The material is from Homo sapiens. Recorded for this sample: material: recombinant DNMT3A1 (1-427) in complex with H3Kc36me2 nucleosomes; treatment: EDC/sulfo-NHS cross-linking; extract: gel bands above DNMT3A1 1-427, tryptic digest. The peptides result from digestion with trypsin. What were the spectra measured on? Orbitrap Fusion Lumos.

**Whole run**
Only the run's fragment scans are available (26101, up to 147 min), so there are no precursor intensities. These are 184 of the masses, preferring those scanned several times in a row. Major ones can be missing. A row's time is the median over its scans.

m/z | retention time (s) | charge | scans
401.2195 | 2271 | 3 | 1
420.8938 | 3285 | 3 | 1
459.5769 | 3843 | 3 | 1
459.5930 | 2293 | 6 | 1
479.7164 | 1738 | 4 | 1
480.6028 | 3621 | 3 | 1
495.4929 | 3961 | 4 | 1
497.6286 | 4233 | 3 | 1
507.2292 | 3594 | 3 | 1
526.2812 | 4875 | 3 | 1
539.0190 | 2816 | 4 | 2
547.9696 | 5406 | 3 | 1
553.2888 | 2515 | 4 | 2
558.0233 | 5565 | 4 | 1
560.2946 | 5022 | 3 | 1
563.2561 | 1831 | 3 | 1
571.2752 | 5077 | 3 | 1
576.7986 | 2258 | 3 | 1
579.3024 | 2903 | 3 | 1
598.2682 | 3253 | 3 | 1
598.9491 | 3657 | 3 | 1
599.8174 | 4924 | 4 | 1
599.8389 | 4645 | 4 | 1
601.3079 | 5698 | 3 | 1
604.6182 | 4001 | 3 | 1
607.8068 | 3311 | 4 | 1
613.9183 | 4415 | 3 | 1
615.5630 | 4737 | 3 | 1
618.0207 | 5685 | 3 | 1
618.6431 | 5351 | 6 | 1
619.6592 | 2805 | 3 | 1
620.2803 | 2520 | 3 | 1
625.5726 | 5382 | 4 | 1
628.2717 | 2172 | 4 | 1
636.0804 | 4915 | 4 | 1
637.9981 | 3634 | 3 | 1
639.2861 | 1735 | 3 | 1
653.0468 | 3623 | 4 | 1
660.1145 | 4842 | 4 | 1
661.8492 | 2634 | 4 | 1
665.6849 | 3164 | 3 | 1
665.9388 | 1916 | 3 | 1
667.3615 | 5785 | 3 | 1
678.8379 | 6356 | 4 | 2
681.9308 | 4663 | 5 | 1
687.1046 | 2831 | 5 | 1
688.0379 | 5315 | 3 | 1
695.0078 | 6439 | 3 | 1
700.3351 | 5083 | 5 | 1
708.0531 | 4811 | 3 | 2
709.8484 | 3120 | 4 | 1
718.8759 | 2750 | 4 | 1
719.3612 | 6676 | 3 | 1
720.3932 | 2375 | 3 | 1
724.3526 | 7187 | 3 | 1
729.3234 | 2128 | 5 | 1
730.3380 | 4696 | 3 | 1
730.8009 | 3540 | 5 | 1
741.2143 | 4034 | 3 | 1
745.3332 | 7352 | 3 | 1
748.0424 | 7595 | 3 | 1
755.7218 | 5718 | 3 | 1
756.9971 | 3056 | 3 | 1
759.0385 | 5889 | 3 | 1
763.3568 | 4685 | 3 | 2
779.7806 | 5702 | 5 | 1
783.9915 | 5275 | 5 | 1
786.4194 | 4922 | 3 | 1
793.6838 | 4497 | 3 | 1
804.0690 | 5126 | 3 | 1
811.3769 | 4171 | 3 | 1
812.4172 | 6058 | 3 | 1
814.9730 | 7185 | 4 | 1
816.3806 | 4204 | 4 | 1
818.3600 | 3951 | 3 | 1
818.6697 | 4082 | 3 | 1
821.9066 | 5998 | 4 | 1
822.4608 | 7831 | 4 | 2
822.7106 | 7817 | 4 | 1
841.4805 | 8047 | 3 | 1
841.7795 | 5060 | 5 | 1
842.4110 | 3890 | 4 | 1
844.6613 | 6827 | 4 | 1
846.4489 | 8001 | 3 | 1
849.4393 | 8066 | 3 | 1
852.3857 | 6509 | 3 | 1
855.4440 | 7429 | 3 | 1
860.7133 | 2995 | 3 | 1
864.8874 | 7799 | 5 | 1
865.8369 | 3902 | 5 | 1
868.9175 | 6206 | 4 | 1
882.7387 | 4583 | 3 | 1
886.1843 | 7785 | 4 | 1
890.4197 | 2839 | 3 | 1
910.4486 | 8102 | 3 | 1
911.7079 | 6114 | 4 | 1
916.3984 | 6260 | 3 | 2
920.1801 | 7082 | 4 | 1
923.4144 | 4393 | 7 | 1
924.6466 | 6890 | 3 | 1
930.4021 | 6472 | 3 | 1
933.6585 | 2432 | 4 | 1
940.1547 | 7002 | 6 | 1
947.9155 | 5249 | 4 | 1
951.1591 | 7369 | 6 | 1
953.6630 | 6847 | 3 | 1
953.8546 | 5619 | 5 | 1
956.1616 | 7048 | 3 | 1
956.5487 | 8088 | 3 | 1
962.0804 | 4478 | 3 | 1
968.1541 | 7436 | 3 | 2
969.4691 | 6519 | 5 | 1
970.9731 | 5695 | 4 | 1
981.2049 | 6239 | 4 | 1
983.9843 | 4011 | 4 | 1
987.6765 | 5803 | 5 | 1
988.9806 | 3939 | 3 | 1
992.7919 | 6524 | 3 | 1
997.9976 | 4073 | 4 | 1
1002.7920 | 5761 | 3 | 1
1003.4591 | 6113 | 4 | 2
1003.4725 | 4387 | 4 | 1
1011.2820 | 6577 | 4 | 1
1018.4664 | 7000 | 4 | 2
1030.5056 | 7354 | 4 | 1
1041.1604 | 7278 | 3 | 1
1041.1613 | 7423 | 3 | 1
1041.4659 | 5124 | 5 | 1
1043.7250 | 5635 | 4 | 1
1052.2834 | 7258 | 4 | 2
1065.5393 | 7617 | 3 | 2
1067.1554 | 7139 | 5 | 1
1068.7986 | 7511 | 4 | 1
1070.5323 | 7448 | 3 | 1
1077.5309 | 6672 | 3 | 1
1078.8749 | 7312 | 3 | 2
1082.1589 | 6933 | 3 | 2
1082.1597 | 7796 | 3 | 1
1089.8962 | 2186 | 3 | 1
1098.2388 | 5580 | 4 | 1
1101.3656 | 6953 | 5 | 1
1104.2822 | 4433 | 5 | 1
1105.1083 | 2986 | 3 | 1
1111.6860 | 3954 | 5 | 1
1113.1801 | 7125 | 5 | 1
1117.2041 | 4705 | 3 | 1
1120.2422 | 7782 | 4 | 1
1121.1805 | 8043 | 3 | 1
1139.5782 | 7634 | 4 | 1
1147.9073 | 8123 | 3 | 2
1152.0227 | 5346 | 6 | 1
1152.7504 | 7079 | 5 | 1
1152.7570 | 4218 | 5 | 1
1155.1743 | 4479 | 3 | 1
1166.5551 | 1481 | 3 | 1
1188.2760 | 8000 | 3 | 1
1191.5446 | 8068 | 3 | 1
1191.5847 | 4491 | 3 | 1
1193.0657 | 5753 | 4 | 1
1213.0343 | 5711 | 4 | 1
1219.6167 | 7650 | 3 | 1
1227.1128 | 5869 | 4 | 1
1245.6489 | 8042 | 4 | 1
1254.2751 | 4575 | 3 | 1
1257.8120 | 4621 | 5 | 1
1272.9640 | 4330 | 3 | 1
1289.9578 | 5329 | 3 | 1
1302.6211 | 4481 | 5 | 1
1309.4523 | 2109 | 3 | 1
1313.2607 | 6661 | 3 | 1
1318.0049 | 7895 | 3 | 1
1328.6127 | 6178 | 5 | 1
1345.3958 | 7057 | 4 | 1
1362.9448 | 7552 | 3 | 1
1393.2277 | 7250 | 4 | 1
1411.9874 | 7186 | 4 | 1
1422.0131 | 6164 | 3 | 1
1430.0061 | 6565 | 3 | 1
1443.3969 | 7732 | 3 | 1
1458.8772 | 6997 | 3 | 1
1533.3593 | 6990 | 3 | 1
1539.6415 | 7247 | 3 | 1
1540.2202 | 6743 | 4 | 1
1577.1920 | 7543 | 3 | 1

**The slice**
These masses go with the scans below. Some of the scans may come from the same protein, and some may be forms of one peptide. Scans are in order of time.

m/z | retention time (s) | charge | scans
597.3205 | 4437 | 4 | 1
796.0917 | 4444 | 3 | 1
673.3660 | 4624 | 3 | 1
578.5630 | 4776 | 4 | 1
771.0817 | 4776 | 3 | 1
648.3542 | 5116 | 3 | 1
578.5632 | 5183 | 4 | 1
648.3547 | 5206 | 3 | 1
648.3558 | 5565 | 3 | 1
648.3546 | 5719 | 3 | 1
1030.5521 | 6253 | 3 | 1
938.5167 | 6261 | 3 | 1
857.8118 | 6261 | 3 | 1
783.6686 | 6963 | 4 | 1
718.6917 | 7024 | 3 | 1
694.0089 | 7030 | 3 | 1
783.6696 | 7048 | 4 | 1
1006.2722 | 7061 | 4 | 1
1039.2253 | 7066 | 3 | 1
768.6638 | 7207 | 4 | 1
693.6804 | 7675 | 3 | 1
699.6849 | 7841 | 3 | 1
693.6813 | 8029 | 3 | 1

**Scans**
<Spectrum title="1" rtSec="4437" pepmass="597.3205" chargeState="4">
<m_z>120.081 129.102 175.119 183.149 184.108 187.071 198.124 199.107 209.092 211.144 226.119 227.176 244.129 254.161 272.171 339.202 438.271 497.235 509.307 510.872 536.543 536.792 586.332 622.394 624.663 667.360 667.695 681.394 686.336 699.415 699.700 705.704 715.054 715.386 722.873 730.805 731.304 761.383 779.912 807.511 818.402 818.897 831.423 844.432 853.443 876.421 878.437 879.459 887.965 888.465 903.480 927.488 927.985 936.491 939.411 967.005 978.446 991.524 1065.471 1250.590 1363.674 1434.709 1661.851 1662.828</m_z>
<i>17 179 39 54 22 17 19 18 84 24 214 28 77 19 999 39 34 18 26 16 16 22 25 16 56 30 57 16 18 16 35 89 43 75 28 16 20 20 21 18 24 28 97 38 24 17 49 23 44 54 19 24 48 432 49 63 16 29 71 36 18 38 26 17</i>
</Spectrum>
Peak assignments:
175.119 y_1
183.149 int(PL-CO)
211.144 int(PL)
226.119 b_2-H2O
244.129 b_2
254.161 y_2-H2O
272.171 y_2
339.202 int(PLGA)
438.271 int(PLGAV)
509.307 int(PLGAVA)
536.543 y_19++++
536.792 y_19++++ 13C
586.332 y_5
624.663 b_17+++
667.360 b_18+++
667.695 b_18+++ 13C
681.394 b_7
699.415 y_6
705.704 b_19+++
715.054 y_19+++
715.386 b_13++
761.383 y_12++
779.912 b_14++
844.432 b_15++
853.443 y_14++
927.488 b_17-H2O++
927.985 b_17-NH3++
936.491 b_17++
967.005 y_17++
Putative peptide: DKPLGAVALK(cam)SYEEELAKDPR (confidence 0.50); or DKPLGAVALKSYE(cam)EELAKDPR (confidence 0.20)
The peaks do not settle the modification site.

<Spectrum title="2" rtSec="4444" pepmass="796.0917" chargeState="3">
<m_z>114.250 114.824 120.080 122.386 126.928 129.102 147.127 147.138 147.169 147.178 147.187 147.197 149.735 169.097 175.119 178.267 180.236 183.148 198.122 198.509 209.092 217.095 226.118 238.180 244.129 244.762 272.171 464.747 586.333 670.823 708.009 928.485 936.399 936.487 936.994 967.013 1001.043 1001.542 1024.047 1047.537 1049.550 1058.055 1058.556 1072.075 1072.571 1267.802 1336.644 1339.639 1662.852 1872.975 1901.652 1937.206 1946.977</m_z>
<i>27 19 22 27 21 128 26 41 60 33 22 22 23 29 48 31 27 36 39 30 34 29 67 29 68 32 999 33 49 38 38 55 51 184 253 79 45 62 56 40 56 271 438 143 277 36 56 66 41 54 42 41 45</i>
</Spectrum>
Peak assignments:
175.119 y_1
226.118 b_2-H2O
244.129 b_2
272.171 y_2
586.333 y_5
936.487 b_17++
936.994 b_17++ 13C
967.013 y_17++
1049.550 b_19-NH3++
1058.055 b_19++
1058.556 b_19++ 13C
1072.075 y_19++
1072.571 y_19++ 13C
1336.644 y_11
Putative peptide: DKPLGAVALK(cam)SYEEELAKDPR (confidence 0.35)

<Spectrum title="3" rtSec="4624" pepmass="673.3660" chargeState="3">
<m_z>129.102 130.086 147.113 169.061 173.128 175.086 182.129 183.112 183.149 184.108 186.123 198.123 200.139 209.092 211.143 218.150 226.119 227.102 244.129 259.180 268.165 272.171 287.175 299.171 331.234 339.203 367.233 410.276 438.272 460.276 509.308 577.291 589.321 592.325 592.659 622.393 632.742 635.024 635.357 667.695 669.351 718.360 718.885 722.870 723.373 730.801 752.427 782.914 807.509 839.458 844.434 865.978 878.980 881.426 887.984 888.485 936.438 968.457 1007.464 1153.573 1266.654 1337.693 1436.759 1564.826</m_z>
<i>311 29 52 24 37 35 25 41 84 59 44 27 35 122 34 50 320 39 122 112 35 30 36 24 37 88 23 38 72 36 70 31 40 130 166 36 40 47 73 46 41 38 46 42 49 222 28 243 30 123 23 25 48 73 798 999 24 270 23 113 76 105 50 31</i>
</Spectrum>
Peak assignments:
129.102 y_1-H2O
130.086 y_1-NH3
147.113 y_1
183.149 int(PL-CO)
200.139 y_2-H2O
211.143 int(PL)
218.150 y_2
226.119 b_2-H2O
227.102 b_2-NH3
244.129 b_2
268.165 int(PLG)
299.171 int(GAVA)
331.234 y_3
339.203 int(PLGA)
438.272 int(PLGAV)
460.276 y_4
509.308 int(PLGAVA)
577.291 y_9++
589.321 y_5
592.325 y_16+++
592.659 y_16+++ 13C
635.024 y_17+++
635.357 y_17+++ 13C
667.695 precursor-NH3+++
669.351 y_11++
718.360 y_6
718.885 y_12++
752.427 b_8
782.914 y_14++
839.458 y_15++
844.434 b_15++
878.980 y_16-H2O++
881.426 y_7
887.984 y_16++
888.485 y_16++ 13C
968.457 y_8
1153.573 y_9
1266.654 y_10
1337.693 y_11
1436.759 y_12
1564.826 y_14
Putative peptide: DKPLGAVALK(cam)SYEEELAK (confidence 0.90)

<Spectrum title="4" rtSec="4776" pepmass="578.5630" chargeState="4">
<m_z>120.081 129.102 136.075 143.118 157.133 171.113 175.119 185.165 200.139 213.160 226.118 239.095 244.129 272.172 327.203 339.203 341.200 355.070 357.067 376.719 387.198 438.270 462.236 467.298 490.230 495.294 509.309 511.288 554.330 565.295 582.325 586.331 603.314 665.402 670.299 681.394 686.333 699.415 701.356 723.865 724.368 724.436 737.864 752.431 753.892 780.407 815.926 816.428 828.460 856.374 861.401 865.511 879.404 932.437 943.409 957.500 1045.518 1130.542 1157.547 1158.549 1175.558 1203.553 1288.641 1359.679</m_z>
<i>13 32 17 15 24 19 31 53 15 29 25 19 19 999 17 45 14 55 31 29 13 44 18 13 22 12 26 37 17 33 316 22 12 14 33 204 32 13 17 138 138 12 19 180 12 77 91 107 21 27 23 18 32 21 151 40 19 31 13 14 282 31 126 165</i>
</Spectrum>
Peak assignments:
136.075 imm(Y)
143.118 int(LG-CO)
171.113 int(LG)
175.119 y_1
200.139 int(AK)
226.118 b_2-H2O
244.129 b_2
272.172 y_2
339.203 int(PLGA)
341.200 b_7++
376.719 b_8++
387.198 y_3
438.270 int(PLGAV)
490.230 int(KSYE(-h2o))
509.309 int(PLGAVA)
511.288 b_5
554.330 a_6
565.295 b_6-NH3
582.325 b_6
586.331 y_5
681.394 b_7
699.415 y_6
723.865 y_12++
724.368 y_12++ 13C
724.436 a_8
752.431 b_8
780.407 y_13++
815.926 y_14++
816.428 y_14++ 13C
828.460 y_7
865.511 b_9
957.500 y_8
Putative peptide: DKPLGAVALKSYE(-h2o)EELAKDPR (confidence 0.45); or DKPLGAVALKS(-h2o)YEEELAKDPR (confidence 0.35)
The peaks do not settle the modification site.

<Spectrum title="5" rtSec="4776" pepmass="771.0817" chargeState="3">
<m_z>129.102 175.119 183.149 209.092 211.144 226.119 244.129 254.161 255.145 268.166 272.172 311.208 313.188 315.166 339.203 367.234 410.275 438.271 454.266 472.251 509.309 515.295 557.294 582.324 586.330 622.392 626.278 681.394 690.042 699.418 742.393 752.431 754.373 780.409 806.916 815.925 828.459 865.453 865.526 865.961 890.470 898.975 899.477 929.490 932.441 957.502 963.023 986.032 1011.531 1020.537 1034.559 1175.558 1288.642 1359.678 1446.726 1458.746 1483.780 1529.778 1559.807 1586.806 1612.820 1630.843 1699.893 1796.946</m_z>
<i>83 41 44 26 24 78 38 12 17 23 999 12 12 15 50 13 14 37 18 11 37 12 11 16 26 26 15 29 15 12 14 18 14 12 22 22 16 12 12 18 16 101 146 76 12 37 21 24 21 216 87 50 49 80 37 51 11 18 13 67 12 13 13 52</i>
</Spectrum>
Peak assignments:
175.119 y_1
183.149 int(PL-CO)
211.144 int(PL)
226.119 b_2-H2O
244.129 b_2
254.161 y_2-H2O
255.145 y_2-NH3
268.166 int(PLG)
272.172 y_2
313.188 a_3
315.166 int(AKD)
339.203 int(PLGA)
438.271 int(PLGAV)
454.266 b_4
509.309 int(PLGAVA)
515.295 y_4
582.324 b_6
586.330 y_5
681.394 b_7
690.042 y_19+++
699.418 y_6
742.393 b_14++
752.431 b_8
780.409 y_13++
806.916 b_15++
815.925 y_14++
828.459 y_7
865.453 y_15++
865.961 y_15++ 13C
890.470 b_17-NH3++
898.975 b_17++
899.477 b_17++ 13C
929.490 y_17++
957.502 y_8
963.023 b_18++
986.032 y_18++
1011.531 b_19-H2O++
1020.537 b_19++
1034.559 y_19++
1446.726 y_12
1483.780 b_14
1559.807 y_13
1612.820 b_15
1630.843 y_14
1796.946 b_17
Putative peptide: DKPLGAVALKSYE(-h2o)EELAKDPR (confidence 0.45); or DKPLGAVALKS(-h2o)YEEELAKDPR (confidence 0.40)
The peaks do not settle the modification site.

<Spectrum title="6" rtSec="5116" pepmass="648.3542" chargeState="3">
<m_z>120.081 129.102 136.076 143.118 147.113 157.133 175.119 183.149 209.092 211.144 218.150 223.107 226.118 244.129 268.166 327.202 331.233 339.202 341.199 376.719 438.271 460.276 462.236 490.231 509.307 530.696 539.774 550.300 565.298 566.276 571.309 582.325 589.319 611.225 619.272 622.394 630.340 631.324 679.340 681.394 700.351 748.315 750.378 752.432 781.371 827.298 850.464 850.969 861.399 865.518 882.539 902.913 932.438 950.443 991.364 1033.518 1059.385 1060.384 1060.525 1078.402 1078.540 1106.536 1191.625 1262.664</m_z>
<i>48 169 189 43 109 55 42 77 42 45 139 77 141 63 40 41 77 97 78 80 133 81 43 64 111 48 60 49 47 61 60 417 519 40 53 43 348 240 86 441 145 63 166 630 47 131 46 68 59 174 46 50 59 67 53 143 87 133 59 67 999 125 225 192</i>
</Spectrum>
Relative to scan 3, this peptide measures about 75.04 Da lighter. The peaks in common include scan 3's b_2, b_8, y_1, y_2, y_3, y_4 and y_5. Moved by the same mass, divided by the ion's charge: scan 3's y_9 to 1078.540, y_9++ to 539.774, y_10 to 1191.625, y_11 to 1262.664, y_16++ to 850.464.
Peak assignments:
129.102 y_1-H2O
136.076 imm(Y)
147.113 y_1
183.149 int(PL-CO)
211.144 int(PL)
218.150 y_2
226.118 b_2-H2O
244.129 b_2
268.166 int(PLG)
331.233 y_3
339.202 int(PLGA)
341.199 b_7++
376.719 b_8++
438.271 int(PLGAV)
460.276 y_4
490.231 int(KSYE(-h2o))
509.307 int(PLGAVA)
539.774 y_9++
565.298 b_6-NH3
571.309 y_5-H2O
582.325 b_6
589.319 y_5
681.394 b_7
700.351 y_6
752.432 b_8
850.464 y_16++
850.969 y_16++ 13C
865.518 b_9
932.438 y_8-H2O
950.443 y_8
1060.525 y_9-H2O
1078.540 y_9
1191.625 y_10
1262.664 y_11
Putative peptide: DKPLGAVALKSYE(-h2o)EELAK (confidence 0.60); or DKPLGAVALKSYEE(-h2o)ELAK (confidence 0.15); or DKPLGAVALKS(-h2o)YEEELAK (confidence 0.10)
The peaks do not settle the modification site.

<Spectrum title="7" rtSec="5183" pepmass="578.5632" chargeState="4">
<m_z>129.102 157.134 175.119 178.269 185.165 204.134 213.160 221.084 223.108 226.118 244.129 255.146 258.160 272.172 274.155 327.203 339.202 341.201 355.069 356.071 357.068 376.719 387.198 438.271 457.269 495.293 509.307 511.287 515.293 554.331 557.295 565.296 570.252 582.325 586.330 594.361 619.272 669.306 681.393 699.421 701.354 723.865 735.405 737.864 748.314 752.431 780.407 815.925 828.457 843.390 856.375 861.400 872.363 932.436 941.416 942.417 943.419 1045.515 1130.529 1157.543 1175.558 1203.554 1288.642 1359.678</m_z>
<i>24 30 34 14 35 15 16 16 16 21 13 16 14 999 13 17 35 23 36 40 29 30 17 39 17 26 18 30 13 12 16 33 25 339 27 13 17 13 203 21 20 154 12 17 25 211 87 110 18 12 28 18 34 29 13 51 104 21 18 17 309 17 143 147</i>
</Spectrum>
Peak assignments:
175.119 y_1
226.118 b_2-H2O
244.129 b_2
255.146 y_2-NH3
272.172 y_2
339.202 int(PLGA)
341.201 b_7++
376.719 b_8++
387.198 y_3
438.271 int(PLGAV)
509.307 int(PLGAVA)
511.287 b_5
515.293 y_4
554.331 a_6
565.296 b_6-NH3
582.325 b_6
586.330 y_5
681.393 b_7
699.421 y_6
723.865 y_12++
735.405 b_8-NH3
752.431 b_8
780.407 y_13++
815.925 y_14++
828.457 y_7
Putative peptide: DKPLGAVALKSYEE(-h2o)ELAKDPR (confidence 0.30); or DKPLGAVALKSYE(-h2o)EELAKDPR (confidence 0.30); or DKPLGAVALKS(-h2o)YEEELAKDPR (confidence 0.25)
The peaks do not settle the modification site.

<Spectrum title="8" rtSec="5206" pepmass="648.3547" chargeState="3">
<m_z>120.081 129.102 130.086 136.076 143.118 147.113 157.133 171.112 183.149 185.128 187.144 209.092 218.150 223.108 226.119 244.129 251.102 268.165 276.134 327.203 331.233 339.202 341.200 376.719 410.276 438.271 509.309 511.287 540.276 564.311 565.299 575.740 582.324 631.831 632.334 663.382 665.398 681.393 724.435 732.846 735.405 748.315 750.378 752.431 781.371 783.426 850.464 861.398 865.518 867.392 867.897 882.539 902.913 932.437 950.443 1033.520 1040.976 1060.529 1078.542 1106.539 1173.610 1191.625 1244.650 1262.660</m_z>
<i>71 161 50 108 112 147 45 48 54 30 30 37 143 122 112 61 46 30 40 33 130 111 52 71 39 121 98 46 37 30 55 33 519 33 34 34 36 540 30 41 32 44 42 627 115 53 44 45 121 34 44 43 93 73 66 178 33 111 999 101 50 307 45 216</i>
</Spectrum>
Peak assignments:
129.102 y_1-H2O
130.086 y_1-NH3
136.076 imm(Y)
143.118 int(LG-CO)
147.113 y_1
157.133 int(AL-CO)
171.112 int(LG)
185.128 int(AL)
218.150 y_2
223.108 int(SY-CO)
226.119 b_2-H2O
244.129 b_2
251.102 int(SY)
268.165 int(PLG)
331.233 y_3
339.202 int(PLGA)
341.200 b_7++
376.719 b_8++
438.271 int(PLGAV)
509.309 int(PLGAVA)
511.287 b_5
564.311 b_6-H2O
565.299 b_6-NH3
582.324 b_6
631.831 y_11++
632.334 y_11++ 13C
663.382 b_7-H2O
681.393 b_7
724.435 a_8
735.405 b_8-NH3
752.431 b_8
850.464 y_16++
865.518 b_9
932.437 y_8-H2O
950.443 y_8
1060.529 y_9-H2O
1078.542 y_9
1173.610 y_10-H2O
1191.625 y_10
1244.650 y_11-H2O
1262.660 y_11
Putative peptide: DKPLGAVALKSYEEE(-h2o)LAK (confidence 0.25); or DKPLGAVALKSYE(-h2o)EELAK (confidence 0.25); or DKPLGAVALKSYEE(-h2o)ELAK (confidence 0.25); or DKPLGAVALKS(-h2o)YEEELAK (confidence 0.20)
The peaks do not settle the modification site.

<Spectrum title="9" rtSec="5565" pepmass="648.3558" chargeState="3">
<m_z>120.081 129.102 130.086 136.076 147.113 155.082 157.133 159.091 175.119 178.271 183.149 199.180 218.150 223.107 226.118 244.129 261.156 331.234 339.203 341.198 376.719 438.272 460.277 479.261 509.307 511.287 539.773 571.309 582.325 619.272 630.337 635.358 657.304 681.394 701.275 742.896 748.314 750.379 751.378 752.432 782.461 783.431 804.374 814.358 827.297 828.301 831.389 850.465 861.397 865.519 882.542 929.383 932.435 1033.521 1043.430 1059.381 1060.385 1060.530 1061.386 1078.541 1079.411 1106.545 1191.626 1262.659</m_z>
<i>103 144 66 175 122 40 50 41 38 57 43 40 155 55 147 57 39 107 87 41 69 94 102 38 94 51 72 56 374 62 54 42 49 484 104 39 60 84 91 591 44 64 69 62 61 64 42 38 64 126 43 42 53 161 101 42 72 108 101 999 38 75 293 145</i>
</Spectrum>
Relative to scan 3, this peptide measures about 75.03 Da lighter. Shared peaks include that scan's b_2, b_8, y_1, y_2, y_3 and y_4. Moved by the same mass, divided by the ion's charge: scan 3's y_9 to 1078.541, y_9++ to 539.773, y_10 to 1191.626, y_11 to 1262.659, y_16++ to 850.465.
Peak assignments:
129.102 y_1-H2O
130.086 y_1-NH3
136.076 imm(Y)
147.113 y_1
218.150 y_2
226.118 b_2-H2O
244.129 b_2
331.234 y_3
339.203 int(PLGA)
341.198 b_7++
376.719 b_8++
438.272 int(PLGAV)
460.277 y_4
509.307 int(PLGAVA)
511.287 b_5
539.773 y_9++
571.309 y_5
582.325 b_6
681.394 b_7
752.432 b_8
850.465 y_16++
865.519 b_9
932.435 y_8-H2O
1060.530 y_9-H2O
1078.541 y_9
1191.626 y_10
1262.659 y_11
Putative peptide: DKPLGAVALKSYEE(-h2o)ELAK (confidence 0.55); or DKPLGAVALKSYE(-h2o)EELAK (confidence 0.15); or DKPLGAVALKS(-h2o)YEEELAK (confidence 0.10)
The peaks do not settle the modification site.

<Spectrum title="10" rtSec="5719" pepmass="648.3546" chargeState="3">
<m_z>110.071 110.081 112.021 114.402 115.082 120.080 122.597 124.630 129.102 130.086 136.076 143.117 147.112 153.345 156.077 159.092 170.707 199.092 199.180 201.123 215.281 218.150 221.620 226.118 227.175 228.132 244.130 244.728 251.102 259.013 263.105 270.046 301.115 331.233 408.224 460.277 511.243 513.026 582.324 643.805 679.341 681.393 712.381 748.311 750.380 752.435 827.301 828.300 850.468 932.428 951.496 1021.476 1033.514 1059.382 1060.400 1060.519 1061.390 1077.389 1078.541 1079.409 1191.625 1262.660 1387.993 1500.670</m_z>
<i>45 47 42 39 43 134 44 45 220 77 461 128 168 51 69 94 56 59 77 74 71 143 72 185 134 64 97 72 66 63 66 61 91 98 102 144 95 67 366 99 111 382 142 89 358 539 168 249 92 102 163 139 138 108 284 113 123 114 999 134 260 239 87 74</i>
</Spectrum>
Peak assignments:
129.102 y_1-H2O
130.086 y_1-NH3
136.076 imm(Y)
147.112 y_1
201.123 y_2-NH3
218.150 y_2
226.118 b_2-H2O
244.130 b_2
251.102 int(SY)
331.233 y_3
460.277 y_4
582.324 b_6
681.393 b_7
752.435 b_8
850.468 y_16++
932.428 y_8-H2O
1078.541 y_9
1191.625 y_10
1262.660 y_11
Putative peptide: DKPLGAVALKSYE(-h2o)EELAK (confidence 0.30); or DKPLGAVALKSYEE(-h2o)ELAK (confidence 0.30); or DKPLGAVALKS(-h2o)YEEELAK (confidence 0.25)
The peaks do not settle the modification site.

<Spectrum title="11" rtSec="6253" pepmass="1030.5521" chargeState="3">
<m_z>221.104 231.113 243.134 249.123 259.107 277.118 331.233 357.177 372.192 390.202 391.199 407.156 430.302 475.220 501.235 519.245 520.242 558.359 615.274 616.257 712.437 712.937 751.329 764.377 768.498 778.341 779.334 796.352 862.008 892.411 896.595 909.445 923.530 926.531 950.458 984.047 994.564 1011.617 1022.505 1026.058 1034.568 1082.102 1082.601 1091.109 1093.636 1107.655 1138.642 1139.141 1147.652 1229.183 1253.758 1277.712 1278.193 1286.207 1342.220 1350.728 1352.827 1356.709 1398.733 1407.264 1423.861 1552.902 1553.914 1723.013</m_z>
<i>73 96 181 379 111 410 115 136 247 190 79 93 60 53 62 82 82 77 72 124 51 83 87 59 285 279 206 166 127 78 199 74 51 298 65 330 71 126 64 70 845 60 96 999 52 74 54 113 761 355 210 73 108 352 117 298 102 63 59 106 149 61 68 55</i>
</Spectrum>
Peak assignments:
243.134 int(LE)
249.123 a_2
259.107 b_2-H2O
277.118 b_2
331.233 y_3
357.177 int(LEN)
372.192 b_3-H2O
390.202 b_3
391.199 int(NYL)
407.156 int(ENY)
430.302 y_4
501.235 b_4-H2O
519.245 b_4
520.242 int(LENY)
558.359 y_6
615.274 b_5-H2O
616.257 b_5-NH3
712.437 y_14++
712.937 y_14++ 13C
768.498 y_8
778.341 b_6-H2O
796.352 b_6
862.008 y_17++
892.411 b_7-NH3
896.595 y_9
926.531 y_18++
984.047 y_19++
1011.617 y_10
1026.058 y_20-NH3++
1034.568 y_20++
1082.102 y_21-H2O++
1082.601 y_21-NH3++
1091.109 y_21++
1138.642 y_22-H2O++
1139.141 y_22-NH3++
1147.652 y_22++
1229.183 y_23++
1253.758 y_12
1286.207 y_24++
1342.220 y_25-NH3++
1350.728 y_25++
1352.827 y_13
1407.264 y_26++
1423.861 y_14
1552.902 y_15
1553.914 y_15 13C
1723.013 y_17
Putative peptide: EFLENYLLTDEGLEAVNKDKPLGAVALK (confidence 0.99)

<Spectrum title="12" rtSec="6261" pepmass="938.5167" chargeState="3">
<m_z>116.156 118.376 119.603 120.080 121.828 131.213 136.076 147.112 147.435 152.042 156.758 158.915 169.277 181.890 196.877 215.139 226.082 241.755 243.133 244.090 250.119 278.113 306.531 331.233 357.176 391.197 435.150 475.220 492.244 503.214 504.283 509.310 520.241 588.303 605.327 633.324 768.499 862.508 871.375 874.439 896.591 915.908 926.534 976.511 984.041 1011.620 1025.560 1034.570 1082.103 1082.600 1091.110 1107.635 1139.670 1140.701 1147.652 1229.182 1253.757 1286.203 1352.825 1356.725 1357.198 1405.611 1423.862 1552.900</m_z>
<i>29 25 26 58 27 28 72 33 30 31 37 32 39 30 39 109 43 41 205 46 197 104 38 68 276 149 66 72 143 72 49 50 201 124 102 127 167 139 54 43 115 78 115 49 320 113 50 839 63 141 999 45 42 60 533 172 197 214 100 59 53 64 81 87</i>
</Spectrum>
Against scan 11, this peptide measures about 276.11 Da lighter. Recurring here: scan 11's y_15, y_18++, y_19++, y_20++, y_21++, y_22++, y_23++ and y_24++. Shifted by that mass: scan 11's b_4 to 243.133 (b_2 here), b_6 to 520.241 (b_4 here).
Peak assignments:
136.076 imm(Y)
147.112 y_1
215.139 a_2
226.082 int(EN-H2O)
243.133 b_2
244.090 int(EN)
250.119 int(NY-CO)
278.113 int(NY)
331.233 y_3
357.176 b_3
391.197 int(NYL)
492.244 a_4
503.214 b_4-NH3
504.283 int(NYLL)
509.310 int(PLGAVA)
520.241 b_4
605.327 a_5
633.324 b_5
768.499 y_8
896.591 y_9
926.534 y_18++
984.041 y_19++
1011.620 y_10
1025.560 y_20-H2O++
1034.570 y_20++
1082.103 y_21-H2O++
1082.600 y_21-NH3++
1091.110 y_21++
1147.652 y_22++
1229.182 y_23++
1253.757 y_12
1286.203 y_24++
1352.825 y_13
1423.862 y_14
1552.900 y_15
Putative peptide: LENYLLTDEGLEAVNKDKPLGAVALK (confidence 0.99)

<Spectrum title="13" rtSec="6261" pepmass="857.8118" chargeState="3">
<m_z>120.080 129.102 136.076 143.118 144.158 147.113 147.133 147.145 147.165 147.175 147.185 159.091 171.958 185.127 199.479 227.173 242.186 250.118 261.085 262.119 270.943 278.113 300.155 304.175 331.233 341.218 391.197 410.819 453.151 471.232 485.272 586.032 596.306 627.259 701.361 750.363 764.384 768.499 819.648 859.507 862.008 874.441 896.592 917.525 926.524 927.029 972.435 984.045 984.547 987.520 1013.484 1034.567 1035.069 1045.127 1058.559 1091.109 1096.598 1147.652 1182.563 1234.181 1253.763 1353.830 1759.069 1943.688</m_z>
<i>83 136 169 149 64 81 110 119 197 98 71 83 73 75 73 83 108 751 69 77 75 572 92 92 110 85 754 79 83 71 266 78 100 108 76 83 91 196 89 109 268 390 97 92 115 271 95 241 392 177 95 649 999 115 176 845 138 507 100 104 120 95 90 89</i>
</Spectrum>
Relative to scan 12, the neutral mass is about 242.11 Da lighter. Recurring here: that scan's y_8, y_9, y_12, y_18++, y_19++, y_20++, y_21++ and y_22++.
Peak assignments:
129.102 y_1-H2O
136.076 imm(Y)
147.113 y_1
185.127 int(AL)
227.173 int(LL)
242.186 y_2-H2O
250.118 a_2
261.085 b_2-NH3
278.113 b_2
300.155 int(EGL)
331.233 y_3
341.218 int(LGAV)
391.197 b_3
768.499 y_8
862.008 y_17++
896.592 y_9
917.525 y_18-H2O++
926.524 y_18++
984.045 y_19++
984.547 y_19++ 13C
1034.567 y_20++
1035.069 y_20++ 13C
1091.109 y_21++
1147.652 y_22++
1253.763 y_12
Putative peptide: NYLLTDEGLEAVNKDKPLGAVALK (confidence 0.90)

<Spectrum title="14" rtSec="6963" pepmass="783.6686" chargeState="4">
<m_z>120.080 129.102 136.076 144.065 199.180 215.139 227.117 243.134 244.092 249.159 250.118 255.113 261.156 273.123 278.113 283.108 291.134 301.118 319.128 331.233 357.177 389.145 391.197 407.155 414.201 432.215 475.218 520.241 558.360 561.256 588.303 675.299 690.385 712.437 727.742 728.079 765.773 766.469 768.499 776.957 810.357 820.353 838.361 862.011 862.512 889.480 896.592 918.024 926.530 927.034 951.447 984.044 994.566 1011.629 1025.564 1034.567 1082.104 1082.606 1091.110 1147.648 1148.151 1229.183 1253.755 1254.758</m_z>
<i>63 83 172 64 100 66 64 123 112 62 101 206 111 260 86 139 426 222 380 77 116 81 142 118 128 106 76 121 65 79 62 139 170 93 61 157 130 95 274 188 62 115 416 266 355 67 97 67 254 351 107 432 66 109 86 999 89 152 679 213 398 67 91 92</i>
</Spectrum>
Against scan 11, the neutral mass is about 42.01 Da heavier. Recurring here: scan 11's y_14++, y_17++, y_18++, y_19++, y_20++, y_21++, y_22++ and y_23++. Moved by the same mass: that scan's b_2 to 319.128, b_3 to 432.215, b_4 to 561.256, b_6 to 838.361.
Peak assignments:
120.080 imm(F)
129.102 y_1-H2O
136.076 imm(Y)
144.065 a_1
215.139 int(LT)
243.134 int(LE)
244.092 int(EN)
250.118 int(NY-CO)
278.113 int(NY)
291.134 a_2
301.118 b_2-H2O
319.128 b_2
331.233 y_3
357.177 int(LEN)
389.145 int(ENY-H2O)
391.197 int(NYL)
407.155 int(ENY)
414.201 b_3-H2O
432.215 b_3
520.241 int(LENY)
558.360 y_6
561.256 b_4
675.299 b_5
712.437 y_14++
727.742 y_21+++
728.079 y_21+++ 13C
768.499 y_8
776.957 y_15++
820.353 b_6-H2O
838.361 b_6
862.011 y_17++
862.512 y_17++ 13C
896.592 y_9
918.024 y_18-NH3++
926.530 y_18++
927.034 y_18++ 13C
951.447 b_7
984.044 y_19++
1011.629 y_10
1025.564 y_20-H2O++
1034.567 y_20++
1082.104 y_21-H2O++
1082.606 y_21-NH3++
1091.110 y_21++
1147.648 y_22++
1148.151 y_22++ 13C
1229.183 y_23++
1253.755 y_12
1254.758 y_12 13C
Putative peptide: (ac)-EFLENYLLTDEGLEAVNKDKPLGAVALK (confidence 0.75)

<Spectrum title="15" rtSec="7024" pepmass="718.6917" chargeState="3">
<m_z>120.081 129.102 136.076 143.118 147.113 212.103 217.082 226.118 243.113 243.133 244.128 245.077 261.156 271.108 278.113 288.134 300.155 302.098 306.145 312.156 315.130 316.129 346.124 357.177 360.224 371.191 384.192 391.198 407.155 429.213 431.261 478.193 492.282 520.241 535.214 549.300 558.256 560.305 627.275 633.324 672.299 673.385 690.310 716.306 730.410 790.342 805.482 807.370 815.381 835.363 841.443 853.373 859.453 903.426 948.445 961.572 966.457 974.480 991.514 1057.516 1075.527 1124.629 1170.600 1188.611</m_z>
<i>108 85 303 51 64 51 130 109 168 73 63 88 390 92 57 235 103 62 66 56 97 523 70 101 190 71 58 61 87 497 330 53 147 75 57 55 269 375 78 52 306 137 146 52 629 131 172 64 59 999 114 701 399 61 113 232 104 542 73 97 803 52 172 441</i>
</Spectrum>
Peak assignments:
120.081 imm(F)
129.102 y_1-H2O
136.076 imm(Y)
147.113 y_1
217.082 int(TD)
243.133 int(LE)
244.128 y_2-NH3
245.077 int(DE)
261.156 y_2
278.113 int(NY)
300.155 int(EGL)
302.098 int(DEG)
306.145 a_2
316.129 b_2-H2O
346.124 int(TDE)
357.177 int(LEN)
360.224 y_3
371.191 int(GLEA)
391.198 int(NYL)
407.155 int(ENY)
429.213 b_3-H2O
431.261 y_4
520.241 int(LENY)
558.256 b_4-H2O
560.305 y_5
672.299 b_5-H2O
673.385 y_6
690.310 b_5
730.410 y_7
835.363 b_6-H2O
841.443 y_8-H2O
853.373 b_6
859.453 y_8
948.445 b_7-H2O
966.457 b_7
974.480 y_9
1057.516 y_10-H2O
1075.527 y_10
1170.600 y_11-H2O
1188.611 y_11
Putative peptide: E(cam)FLENYLLTDEGLEAVNK (confidence 0.65)

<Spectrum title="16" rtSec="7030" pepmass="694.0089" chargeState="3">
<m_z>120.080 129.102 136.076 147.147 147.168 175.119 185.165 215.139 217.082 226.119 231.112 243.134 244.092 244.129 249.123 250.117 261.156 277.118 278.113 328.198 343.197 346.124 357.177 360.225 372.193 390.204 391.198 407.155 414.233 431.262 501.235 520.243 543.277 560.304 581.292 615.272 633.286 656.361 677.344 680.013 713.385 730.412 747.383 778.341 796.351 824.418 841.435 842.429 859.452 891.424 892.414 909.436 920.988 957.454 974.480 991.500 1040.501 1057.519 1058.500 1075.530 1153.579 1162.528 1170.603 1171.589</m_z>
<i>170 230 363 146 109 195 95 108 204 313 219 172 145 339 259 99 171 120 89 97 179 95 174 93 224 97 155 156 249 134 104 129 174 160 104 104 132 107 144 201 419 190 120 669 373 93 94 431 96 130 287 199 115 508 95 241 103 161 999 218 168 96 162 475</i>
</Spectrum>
Peak assignments: no ion series assigned
Putative peptide: not identified

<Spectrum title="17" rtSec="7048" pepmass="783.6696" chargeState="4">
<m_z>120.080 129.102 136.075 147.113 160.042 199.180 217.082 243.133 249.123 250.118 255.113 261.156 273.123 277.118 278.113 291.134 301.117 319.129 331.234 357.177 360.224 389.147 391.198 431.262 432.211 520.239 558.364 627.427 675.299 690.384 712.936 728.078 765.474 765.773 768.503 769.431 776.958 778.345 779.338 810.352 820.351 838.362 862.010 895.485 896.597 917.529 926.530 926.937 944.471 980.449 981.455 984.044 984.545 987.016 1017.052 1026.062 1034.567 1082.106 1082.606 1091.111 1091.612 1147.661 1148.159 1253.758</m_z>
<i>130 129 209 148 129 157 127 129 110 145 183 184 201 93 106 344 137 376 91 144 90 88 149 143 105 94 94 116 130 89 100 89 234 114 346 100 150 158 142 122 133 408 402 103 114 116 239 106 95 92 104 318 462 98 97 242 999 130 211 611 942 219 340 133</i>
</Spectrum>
Relative to scan 11, the neutral mass is about 42.01 Da heavier. Shared peaks include that scan's y_9, y_12, y_17++, y_18++, y_19++, y_20++, y_21++ and y_22++. Moved by the same mass: that scan's b_2 to 319.129, b_3 to 432.211, b_6 to 838.362.
Peak assignments:
120.080 imm(F)
129.102 y_1-H2O
136.075 imm(Y)
147.113 y_1
217.082 int(TD)
243.133 int(LE)
250.118 int(NY-CO)
278.113 int(NY)
291.134 a_2
301.117 b_2-H2O
319.129 b_2
331.234 y_3
357.177 int(LEN)
391.198 int(NYL)
432.211 b_3
520.239 int(LENY)
558.364 y_6
675.299 b_5
768.503 y_8
776.958 y_15++
820.351 b_6-H2O
838.362 b_6
862.010 y_17++
896.597 y_9
917.529 y_18-H2O++
926.530 y_18++
984.044 y_19++
984.545 y_19++ 13C
1026.062 y_20-NH3++
1034.567 y_20++
1082.106 y_21-H2O++
1082.606 y_21-NH3++
1091.111 y_21++
1091.612 y_21++ 13C
1147.661 y_22++
1148.159 y_22++ 13C
1253.758 y_12
Putative peptide: (ac)-EFLENYLLTDEGLEAVNKDKPLGAVALK (confidence 0.85)

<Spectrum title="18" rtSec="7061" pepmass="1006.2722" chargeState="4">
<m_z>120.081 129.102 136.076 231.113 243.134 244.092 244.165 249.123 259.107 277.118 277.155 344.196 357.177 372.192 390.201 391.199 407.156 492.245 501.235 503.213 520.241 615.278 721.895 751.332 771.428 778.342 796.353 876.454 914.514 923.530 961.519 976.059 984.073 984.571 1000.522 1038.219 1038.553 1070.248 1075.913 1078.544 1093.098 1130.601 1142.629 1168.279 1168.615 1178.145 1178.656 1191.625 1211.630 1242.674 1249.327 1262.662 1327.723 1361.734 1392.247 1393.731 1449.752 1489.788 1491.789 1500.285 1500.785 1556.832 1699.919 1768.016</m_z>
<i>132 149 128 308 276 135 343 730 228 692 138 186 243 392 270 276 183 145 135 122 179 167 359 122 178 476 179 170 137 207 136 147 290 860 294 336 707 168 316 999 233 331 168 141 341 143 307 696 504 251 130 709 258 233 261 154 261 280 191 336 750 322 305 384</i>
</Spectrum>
Peak assignments:
120.081 imm(F)
129.102 y_1-H2O
136.076 imm(Y)
243.134 int(LE)
244.092 int(EN)
249.123 a_2
259.107 b_2-H2O
277.118 b_2
277.155 int(YL)
357.177 int(LEN)
372.192 b_3-H2O
390.201 b_3
391.199 int(NYL)
407.156 int(ENY)
501.235 b_4-H2O
520.241 int(LENY)
615.278 b_5-H2O
778.342 b_6-H2O
796.353 b_6
914.514 y_17-H2O++
923.530 y_17++
1038.553 y_29+++
1078.544 y_9-H2O
1130.601 y_31+++
1168.615 y_32+++
1178.656 y_22++
1191.625 y_10-H2O
1211.630 y_33+++
1249.327 y_34+++
1262.662 y_11-H2O
1361.734 y_12-H2O
1489.788 y_14-H2O
1491.789 y_28-H2O++
1500.785 y_28++
1699.919 y_16-H2O
Putative peptide: EFLENYLLTDEGLEAVN(-nh3)KDKPLGAVALKSYEEELAK (confidence 0.35)

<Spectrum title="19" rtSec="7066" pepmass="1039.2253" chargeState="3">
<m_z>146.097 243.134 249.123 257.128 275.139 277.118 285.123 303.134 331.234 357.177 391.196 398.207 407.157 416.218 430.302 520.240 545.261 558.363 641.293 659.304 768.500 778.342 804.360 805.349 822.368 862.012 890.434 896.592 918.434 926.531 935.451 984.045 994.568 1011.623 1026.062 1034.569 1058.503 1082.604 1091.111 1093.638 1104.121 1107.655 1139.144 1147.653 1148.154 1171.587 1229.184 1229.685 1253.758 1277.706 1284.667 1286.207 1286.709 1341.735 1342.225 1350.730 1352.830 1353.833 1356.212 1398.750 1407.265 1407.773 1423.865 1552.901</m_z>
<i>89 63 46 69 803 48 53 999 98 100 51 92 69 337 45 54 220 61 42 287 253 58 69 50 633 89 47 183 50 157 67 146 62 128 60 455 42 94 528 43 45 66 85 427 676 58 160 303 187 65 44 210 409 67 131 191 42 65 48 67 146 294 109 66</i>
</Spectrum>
Compared with scan 11, the neutral mass is about 26.02 Da heavier. Shared peaks include that scan's y_19++, y_20++, y_21++, y_22++, y_23++, y_24++, y_25++ and y_26++. Shifted by that mass: scan 11's b_2 to 303.134, b_3 to 416.218, b_4 to 545.261, b_6 to 822.368.
Peak assignments:
243.134 int(LE)
275.139 a_2
285.123 b_2-H2O
303.134 b_2
331.234 y_3
357.177 int(LEN)
391.196 int(NYL)
398.207 b_3-H2O
407.157 int(ENY)
416.218 b_3
430.302 y_4
520.240 int(LENY)
545.261 b_4
558.363 y_6
641.293 b_5-H2O
659.304 b_5
768.500 y_8
804.360 b_6-H2O
805.349 b_6-NH3
822.368 b_6
862.012 y_17++
896.592 y_9
926.531 y_18++
935.451 b_7
984.045 y_19++
1011.623 y_10
1026.062 y_20-NH3++
1034.569 y_20++
1082.604 y_21-NH3++
1091.111 y_21++
1139.144 y_22-NH3++
1147.653 y_22++
1148.154 y_22++ 13C
1229.184 y_23++
1229.685 y_23++ 13C
1253.758 y_12
1286.207 y_24++
1286.709 y_24++ 13C
1342.225 y_25-NH3++
1350.730 y_25++
1352.830 y_13
1353.833 y_13 13C
1398.750 y_26-NH3++
1407.265 y_26++
1407.773 y_26++ 13C
1423.865 y_14
1552.901 y_15
Putative peptide: (+26)-EFLENYLLTDEGLEAVNKDKPLGAVALK (confidence 0.85)

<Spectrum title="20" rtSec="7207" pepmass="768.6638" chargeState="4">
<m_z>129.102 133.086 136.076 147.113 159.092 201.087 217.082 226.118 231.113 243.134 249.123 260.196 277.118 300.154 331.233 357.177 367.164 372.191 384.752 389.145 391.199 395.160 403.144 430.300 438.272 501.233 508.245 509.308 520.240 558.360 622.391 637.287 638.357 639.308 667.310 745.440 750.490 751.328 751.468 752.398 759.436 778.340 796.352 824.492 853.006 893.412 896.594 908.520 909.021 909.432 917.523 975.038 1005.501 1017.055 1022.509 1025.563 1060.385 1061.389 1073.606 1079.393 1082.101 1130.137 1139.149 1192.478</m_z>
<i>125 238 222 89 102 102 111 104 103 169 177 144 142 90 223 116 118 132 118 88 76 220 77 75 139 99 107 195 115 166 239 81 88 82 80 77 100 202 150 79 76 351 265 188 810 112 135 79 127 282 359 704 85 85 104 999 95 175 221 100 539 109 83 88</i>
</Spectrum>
Peak assignments:
129.102 y_1-H2O
136.076 imm(Y)
147.113 y_1
217.082 int(TD)
243.134 int(LE)
249.123 a_2
260.196 y_2
277.118 b_2
300.154 int(EGL)
331.233 y_3
357.177 int(LEN)
372.191 b_3-H2O
384.752 y_8++
391.199 int(NYL)
403.144 int(TDEG)
430.300 y_4
438.272 int(PLGAV)
501.233 b_4-H2O
509.308 int(PLGAVA)
520.240 int(LENY)
558.360 y_6
751.468 y_8-NH3
759.436 y_22+++
778.340 b_6-H2O
796.352 b_6
824.492 y_16++
853.006 y_17++
896.594 y_9
908.520 y_18-H2O++
909.021 y_18-H2O++ 13C
909.432 b_7
917.523 y_18++
975.038 y_19++
1017.055 y_20-NH3++
1022.509 b_8
1025.563 y_20++
1082.101 y_21++
1130.137 y_22-NH3++
Putative peptide: EFLENYLLTDEGLE(-h2o)AVNKDKPLGAVALK (confidence 0.45); or EFLENYLLTDEGLEAVNKD(-h2o)KPLGAVALK (confidence 0.40)
The peaks do not settle the modification site.

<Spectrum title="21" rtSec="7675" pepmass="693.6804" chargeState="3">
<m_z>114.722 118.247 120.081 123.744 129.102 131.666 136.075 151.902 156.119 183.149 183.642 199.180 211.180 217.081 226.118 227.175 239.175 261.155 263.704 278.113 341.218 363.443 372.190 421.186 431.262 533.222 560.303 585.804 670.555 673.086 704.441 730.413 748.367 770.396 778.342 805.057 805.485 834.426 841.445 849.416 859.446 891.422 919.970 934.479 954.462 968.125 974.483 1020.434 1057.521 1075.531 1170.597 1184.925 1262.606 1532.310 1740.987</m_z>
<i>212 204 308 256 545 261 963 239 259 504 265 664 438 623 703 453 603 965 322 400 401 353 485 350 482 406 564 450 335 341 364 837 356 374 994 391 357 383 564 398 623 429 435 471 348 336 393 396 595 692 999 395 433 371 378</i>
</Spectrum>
Peak assignments:
120.081 imm(F)
129.102 y_1-H2O
136.075 imm(Y)
199.180 int(LL-CO)
217.081 int(TD)
227.175 int(LL)
261.155 y_2
278.113 int(NY)
372.190 b_3
431.262 y_4
560.303 y_5
585.804 y_11-H2O++
730.413 y_7
778.342 b_6
841.445 y_8-H2O
859.446 y_8
891.422 b_7
974.483 y_9
1057.521 y_10-H2O
1075.531 y_10
1170.597 y_11-H2O
Putative peptide: (pyro)-EFLENYLLTDEGLEAVNK (confidence 0.50)

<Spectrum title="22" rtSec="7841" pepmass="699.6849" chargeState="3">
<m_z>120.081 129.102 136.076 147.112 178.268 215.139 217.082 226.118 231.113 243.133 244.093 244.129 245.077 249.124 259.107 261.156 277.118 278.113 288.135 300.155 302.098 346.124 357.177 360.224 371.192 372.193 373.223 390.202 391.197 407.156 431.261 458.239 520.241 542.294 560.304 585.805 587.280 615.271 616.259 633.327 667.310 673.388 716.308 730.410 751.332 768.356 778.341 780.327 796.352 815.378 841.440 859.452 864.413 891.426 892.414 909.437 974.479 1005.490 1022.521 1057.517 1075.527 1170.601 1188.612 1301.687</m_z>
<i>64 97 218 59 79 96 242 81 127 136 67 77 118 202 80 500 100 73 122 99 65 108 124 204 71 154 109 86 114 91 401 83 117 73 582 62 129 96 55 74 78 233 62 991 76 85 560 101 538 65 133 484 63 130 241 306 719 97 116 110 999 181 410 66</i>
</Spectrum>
Relative to scan 11, the neutral mass is about 992.60 Da lighter. Shared peaks include that scan's b_2, b_3 and b_6. Moved by the same mass: that scan's y_12 to 261.156 (y_2 here), y_13 to 360.224 (y_3 here), y_14 to 431.261 (y_4 here), y_15 to 560.304 (y_5 here), y_17 to 730.410 (y_7 here).
Peak assignments:
120.081 imm(F)
129.102 y_1-H2O
136.076 imm(Y)
147.112 y_1
215.139 int(LT)
217.082 int(TD)
243.133 int(LE)
244.093 int(EN)
244.129 y_2-NH3
245.077 int(DE)
249.124 a_2
259.107 b_2-H2O
261.156 y_2
277.118 b_2
278.113 int(NY)
300.155 int(EGL)
302.098 int(DEG)
346.124 int(TDE)
357.177 int(LEN)
360.224 y_3
371.192 int(GLEA)
372.193 b_3-H2O
390.202 b_3
391.197 int(NYL)
407.156 int(ENY)
431.261 y_4
520.241 int(LENY)
542.294 y_5-H2O
560.304 y_5
585.805 y_11-H2O++
616.259 b_5-NH3
673.388 y_6
730.410 y_7
768.356 a_6
778.341 b_6-H2O
796.352 b_6
841.440 y_8-H2O
859.452 y_8
891.426 b_7-H2O
892.414 b_7-NH3
909.437 b_7
974.479 y_9
1005.490 b_8-NH3
1022.521 b_8
1057.517 y_10-H2O
1075.527 y_10
1170.601 y_11-H2O
1188.612 y_11
1301.687 y_12
Putative peptide: EFLENYLLTDEGLEAVNK (confidence 0.99)

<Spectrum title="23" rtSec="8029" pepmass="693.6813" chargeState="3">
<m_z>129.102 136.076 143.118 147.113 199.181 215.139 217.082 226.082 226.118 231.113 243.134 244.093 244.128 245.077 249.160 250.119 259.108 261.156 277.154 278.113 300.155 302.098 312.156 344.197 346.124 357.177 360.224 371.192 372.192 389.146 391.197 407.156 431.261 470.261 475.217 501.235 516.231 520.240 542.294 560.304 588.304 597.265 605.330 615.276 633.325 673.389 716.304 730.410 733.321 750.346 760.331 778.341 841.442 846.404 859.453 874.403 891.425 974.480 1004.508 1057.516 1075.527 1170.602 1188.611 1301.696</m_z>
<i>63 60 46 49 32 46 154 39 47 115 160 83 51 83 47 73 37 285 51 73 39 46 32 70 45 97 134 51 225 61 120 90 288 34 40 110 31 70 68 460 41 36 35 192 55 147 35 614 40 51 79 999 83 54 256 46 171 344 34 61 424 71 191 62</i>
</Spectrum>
Relative to scan 22, the neutral mass is about 18.01 Da lighter. The peaks in common include scan 22's y_5, y_6, y_7, y_8, y_9, y_10, y_11 and y_12. Moved by the same mass: that scan's b_2 to 259.108, b_3 to 372.192, b_6 to 778.341, b_7 to 891.425, b_8 to 1004.508.
Peak assignments:
129.102 y_1-H2O
136.076 imm(Y)
147.113 y_1
215.139 int(LT)
217.082 int(TD)
226.082 int(EN-H2O)
231.113 a_2
243.134 int(LE)
244.093 int(EN)
244.128 y_2-NH3
245.077 int(DE)
249.160 int(YL-CO)
250.119 int(NY-CO)
259.108 b_2
261.156 y_2
277.154 int(YL)
278.113 int(NY)
300.155 int(EGL)
302.098 int(DEG)
344.197 a_3
346.124 int(TDE)
357.177 int(LEN)
360.224 y_3
371.192 int(GLEA)
372.192 b_3
389.146 int(ENY-H2O)
391.197 int(NYL)
407.156 int(ENY)
431.261 y_4
501.235 b_4
520.240 int(LENY)
542.294 y_5-H2O
560.304 y_5
597.265 b_5-H2O
615.276 b_5
673.389 y_6
730.410 y_7
750.346 a_6
760.331 b_6-H2O
778.341 b_6
841.442 y_8-H2O
859.453 y_8
874.403 b_7-NH3
891.425 b_7
974.480 y_9
1004.508 b_8
1057.516 y_10-H2O
1075.527 y_10
1170.602 y_11-H2O
1188.611 y_11
1301.696 y_12
Putative peptide: (pyro)-EFLENYLLTDEGLEAVNK (confidence 0.75)

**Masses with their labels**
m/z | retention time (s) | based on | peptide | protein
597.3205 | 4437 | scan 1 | DKPLGAVALK(cam)SYEEELAKDPR (only a guess) | malE, if the peptide is right
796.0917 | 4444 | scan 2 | DKPLGAVALK(cam)SYEEELAKDPR (only a guess) | malE, if the peptide is right
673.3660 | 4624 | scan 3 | DKPLGAVALK(cam)SYEEELAK | malE
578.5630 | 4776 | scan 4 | DKPLGAVALKSYE(-h2o)EELAKDPR (site uncertain) | malE
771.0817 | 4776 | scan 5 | DKPLGAVALKSYE(-h2o)EELAKDPR (site uncertain) | malE
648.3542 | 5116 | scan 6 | DKPLGAVALKSYE(-h2o)EELAK (site uncertain) | malE
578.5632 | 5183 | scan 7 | DKPLGAVALKSYEE(-h2o)ELAKDPR (site uncertain) | malE
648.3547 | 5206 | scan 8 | DKPLGAVALKSYEEE(-h2o)LAK (site uncertain) | malE
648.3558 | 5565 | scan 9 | DKPLGAVALKSYEE(-h2o)ELAK (site uncertain) | malE
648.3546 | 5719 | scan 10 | DKPLGAVALKSYE(-h2o)EELAK (site uncertain) | malE
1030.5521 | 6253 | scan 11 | EFLENYLLTDEGLEAVNKDKPLGAVALK | malE
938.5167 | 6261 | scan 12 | LENYLLTDEGLEAVNKDKPLGAVALK | malE
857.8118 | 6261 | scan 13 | NYLLTDEGLEAVNKDKPLGAVALK | malE
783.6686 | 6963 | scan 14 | (ac)-EFLENYLLTDEGLEAVNKDKPLGAVALK (uncertain) | malE, if the peptide is right
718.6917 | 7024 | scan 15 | E(cam)FLENYLLTDEGLEAVNK (uncertain) | malE, if the peptide is right
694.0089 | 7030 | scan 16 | unassigned | -
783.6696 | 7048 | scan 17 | (ac)-EFLENYLLTDEGLEAVNKDKPLGAVALK | malE
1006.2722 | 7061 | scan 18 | EFLENYLLTDEGLEAVN(-nh3)KDKPLGAVALKSYEEELAK (only a guess) | malE, if the peptide is right
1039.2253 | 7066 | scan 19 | (+26)-EFLENYLLTDEGLEAVNKDKPLGAVALK | malE
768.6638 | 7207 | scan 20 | EFLENYLLTDEGLE(-h2o)AVNKDKPLGAVALK (site uncertain) | malE
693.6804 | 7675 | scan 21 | (pyro)-EFLENYLLTDEGLEAVNK (uncertain) | malE, if the peptide is right
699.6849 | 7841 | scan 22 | EFLENYLLTDEGLEAVNK | malE
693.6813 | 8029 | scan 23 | (pyro)-EFLENYLLTDEGLEAVNK (uncertain) | malE, if the peptide is right

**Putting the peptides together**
- Scans 3, 4, 5, 6, 7, 8, 9, 10, 11, 12, 13, 17, 19, 20 and 22: 6 peptides of Maltose/maltodextrin-binding periplasmic protein (malE, P0AEX9, Escherichia coli). These scans cover residues 304-342 of its 396 residues. Scans 1, 2, 14, 15, 18, 21 and 23 may belong here too.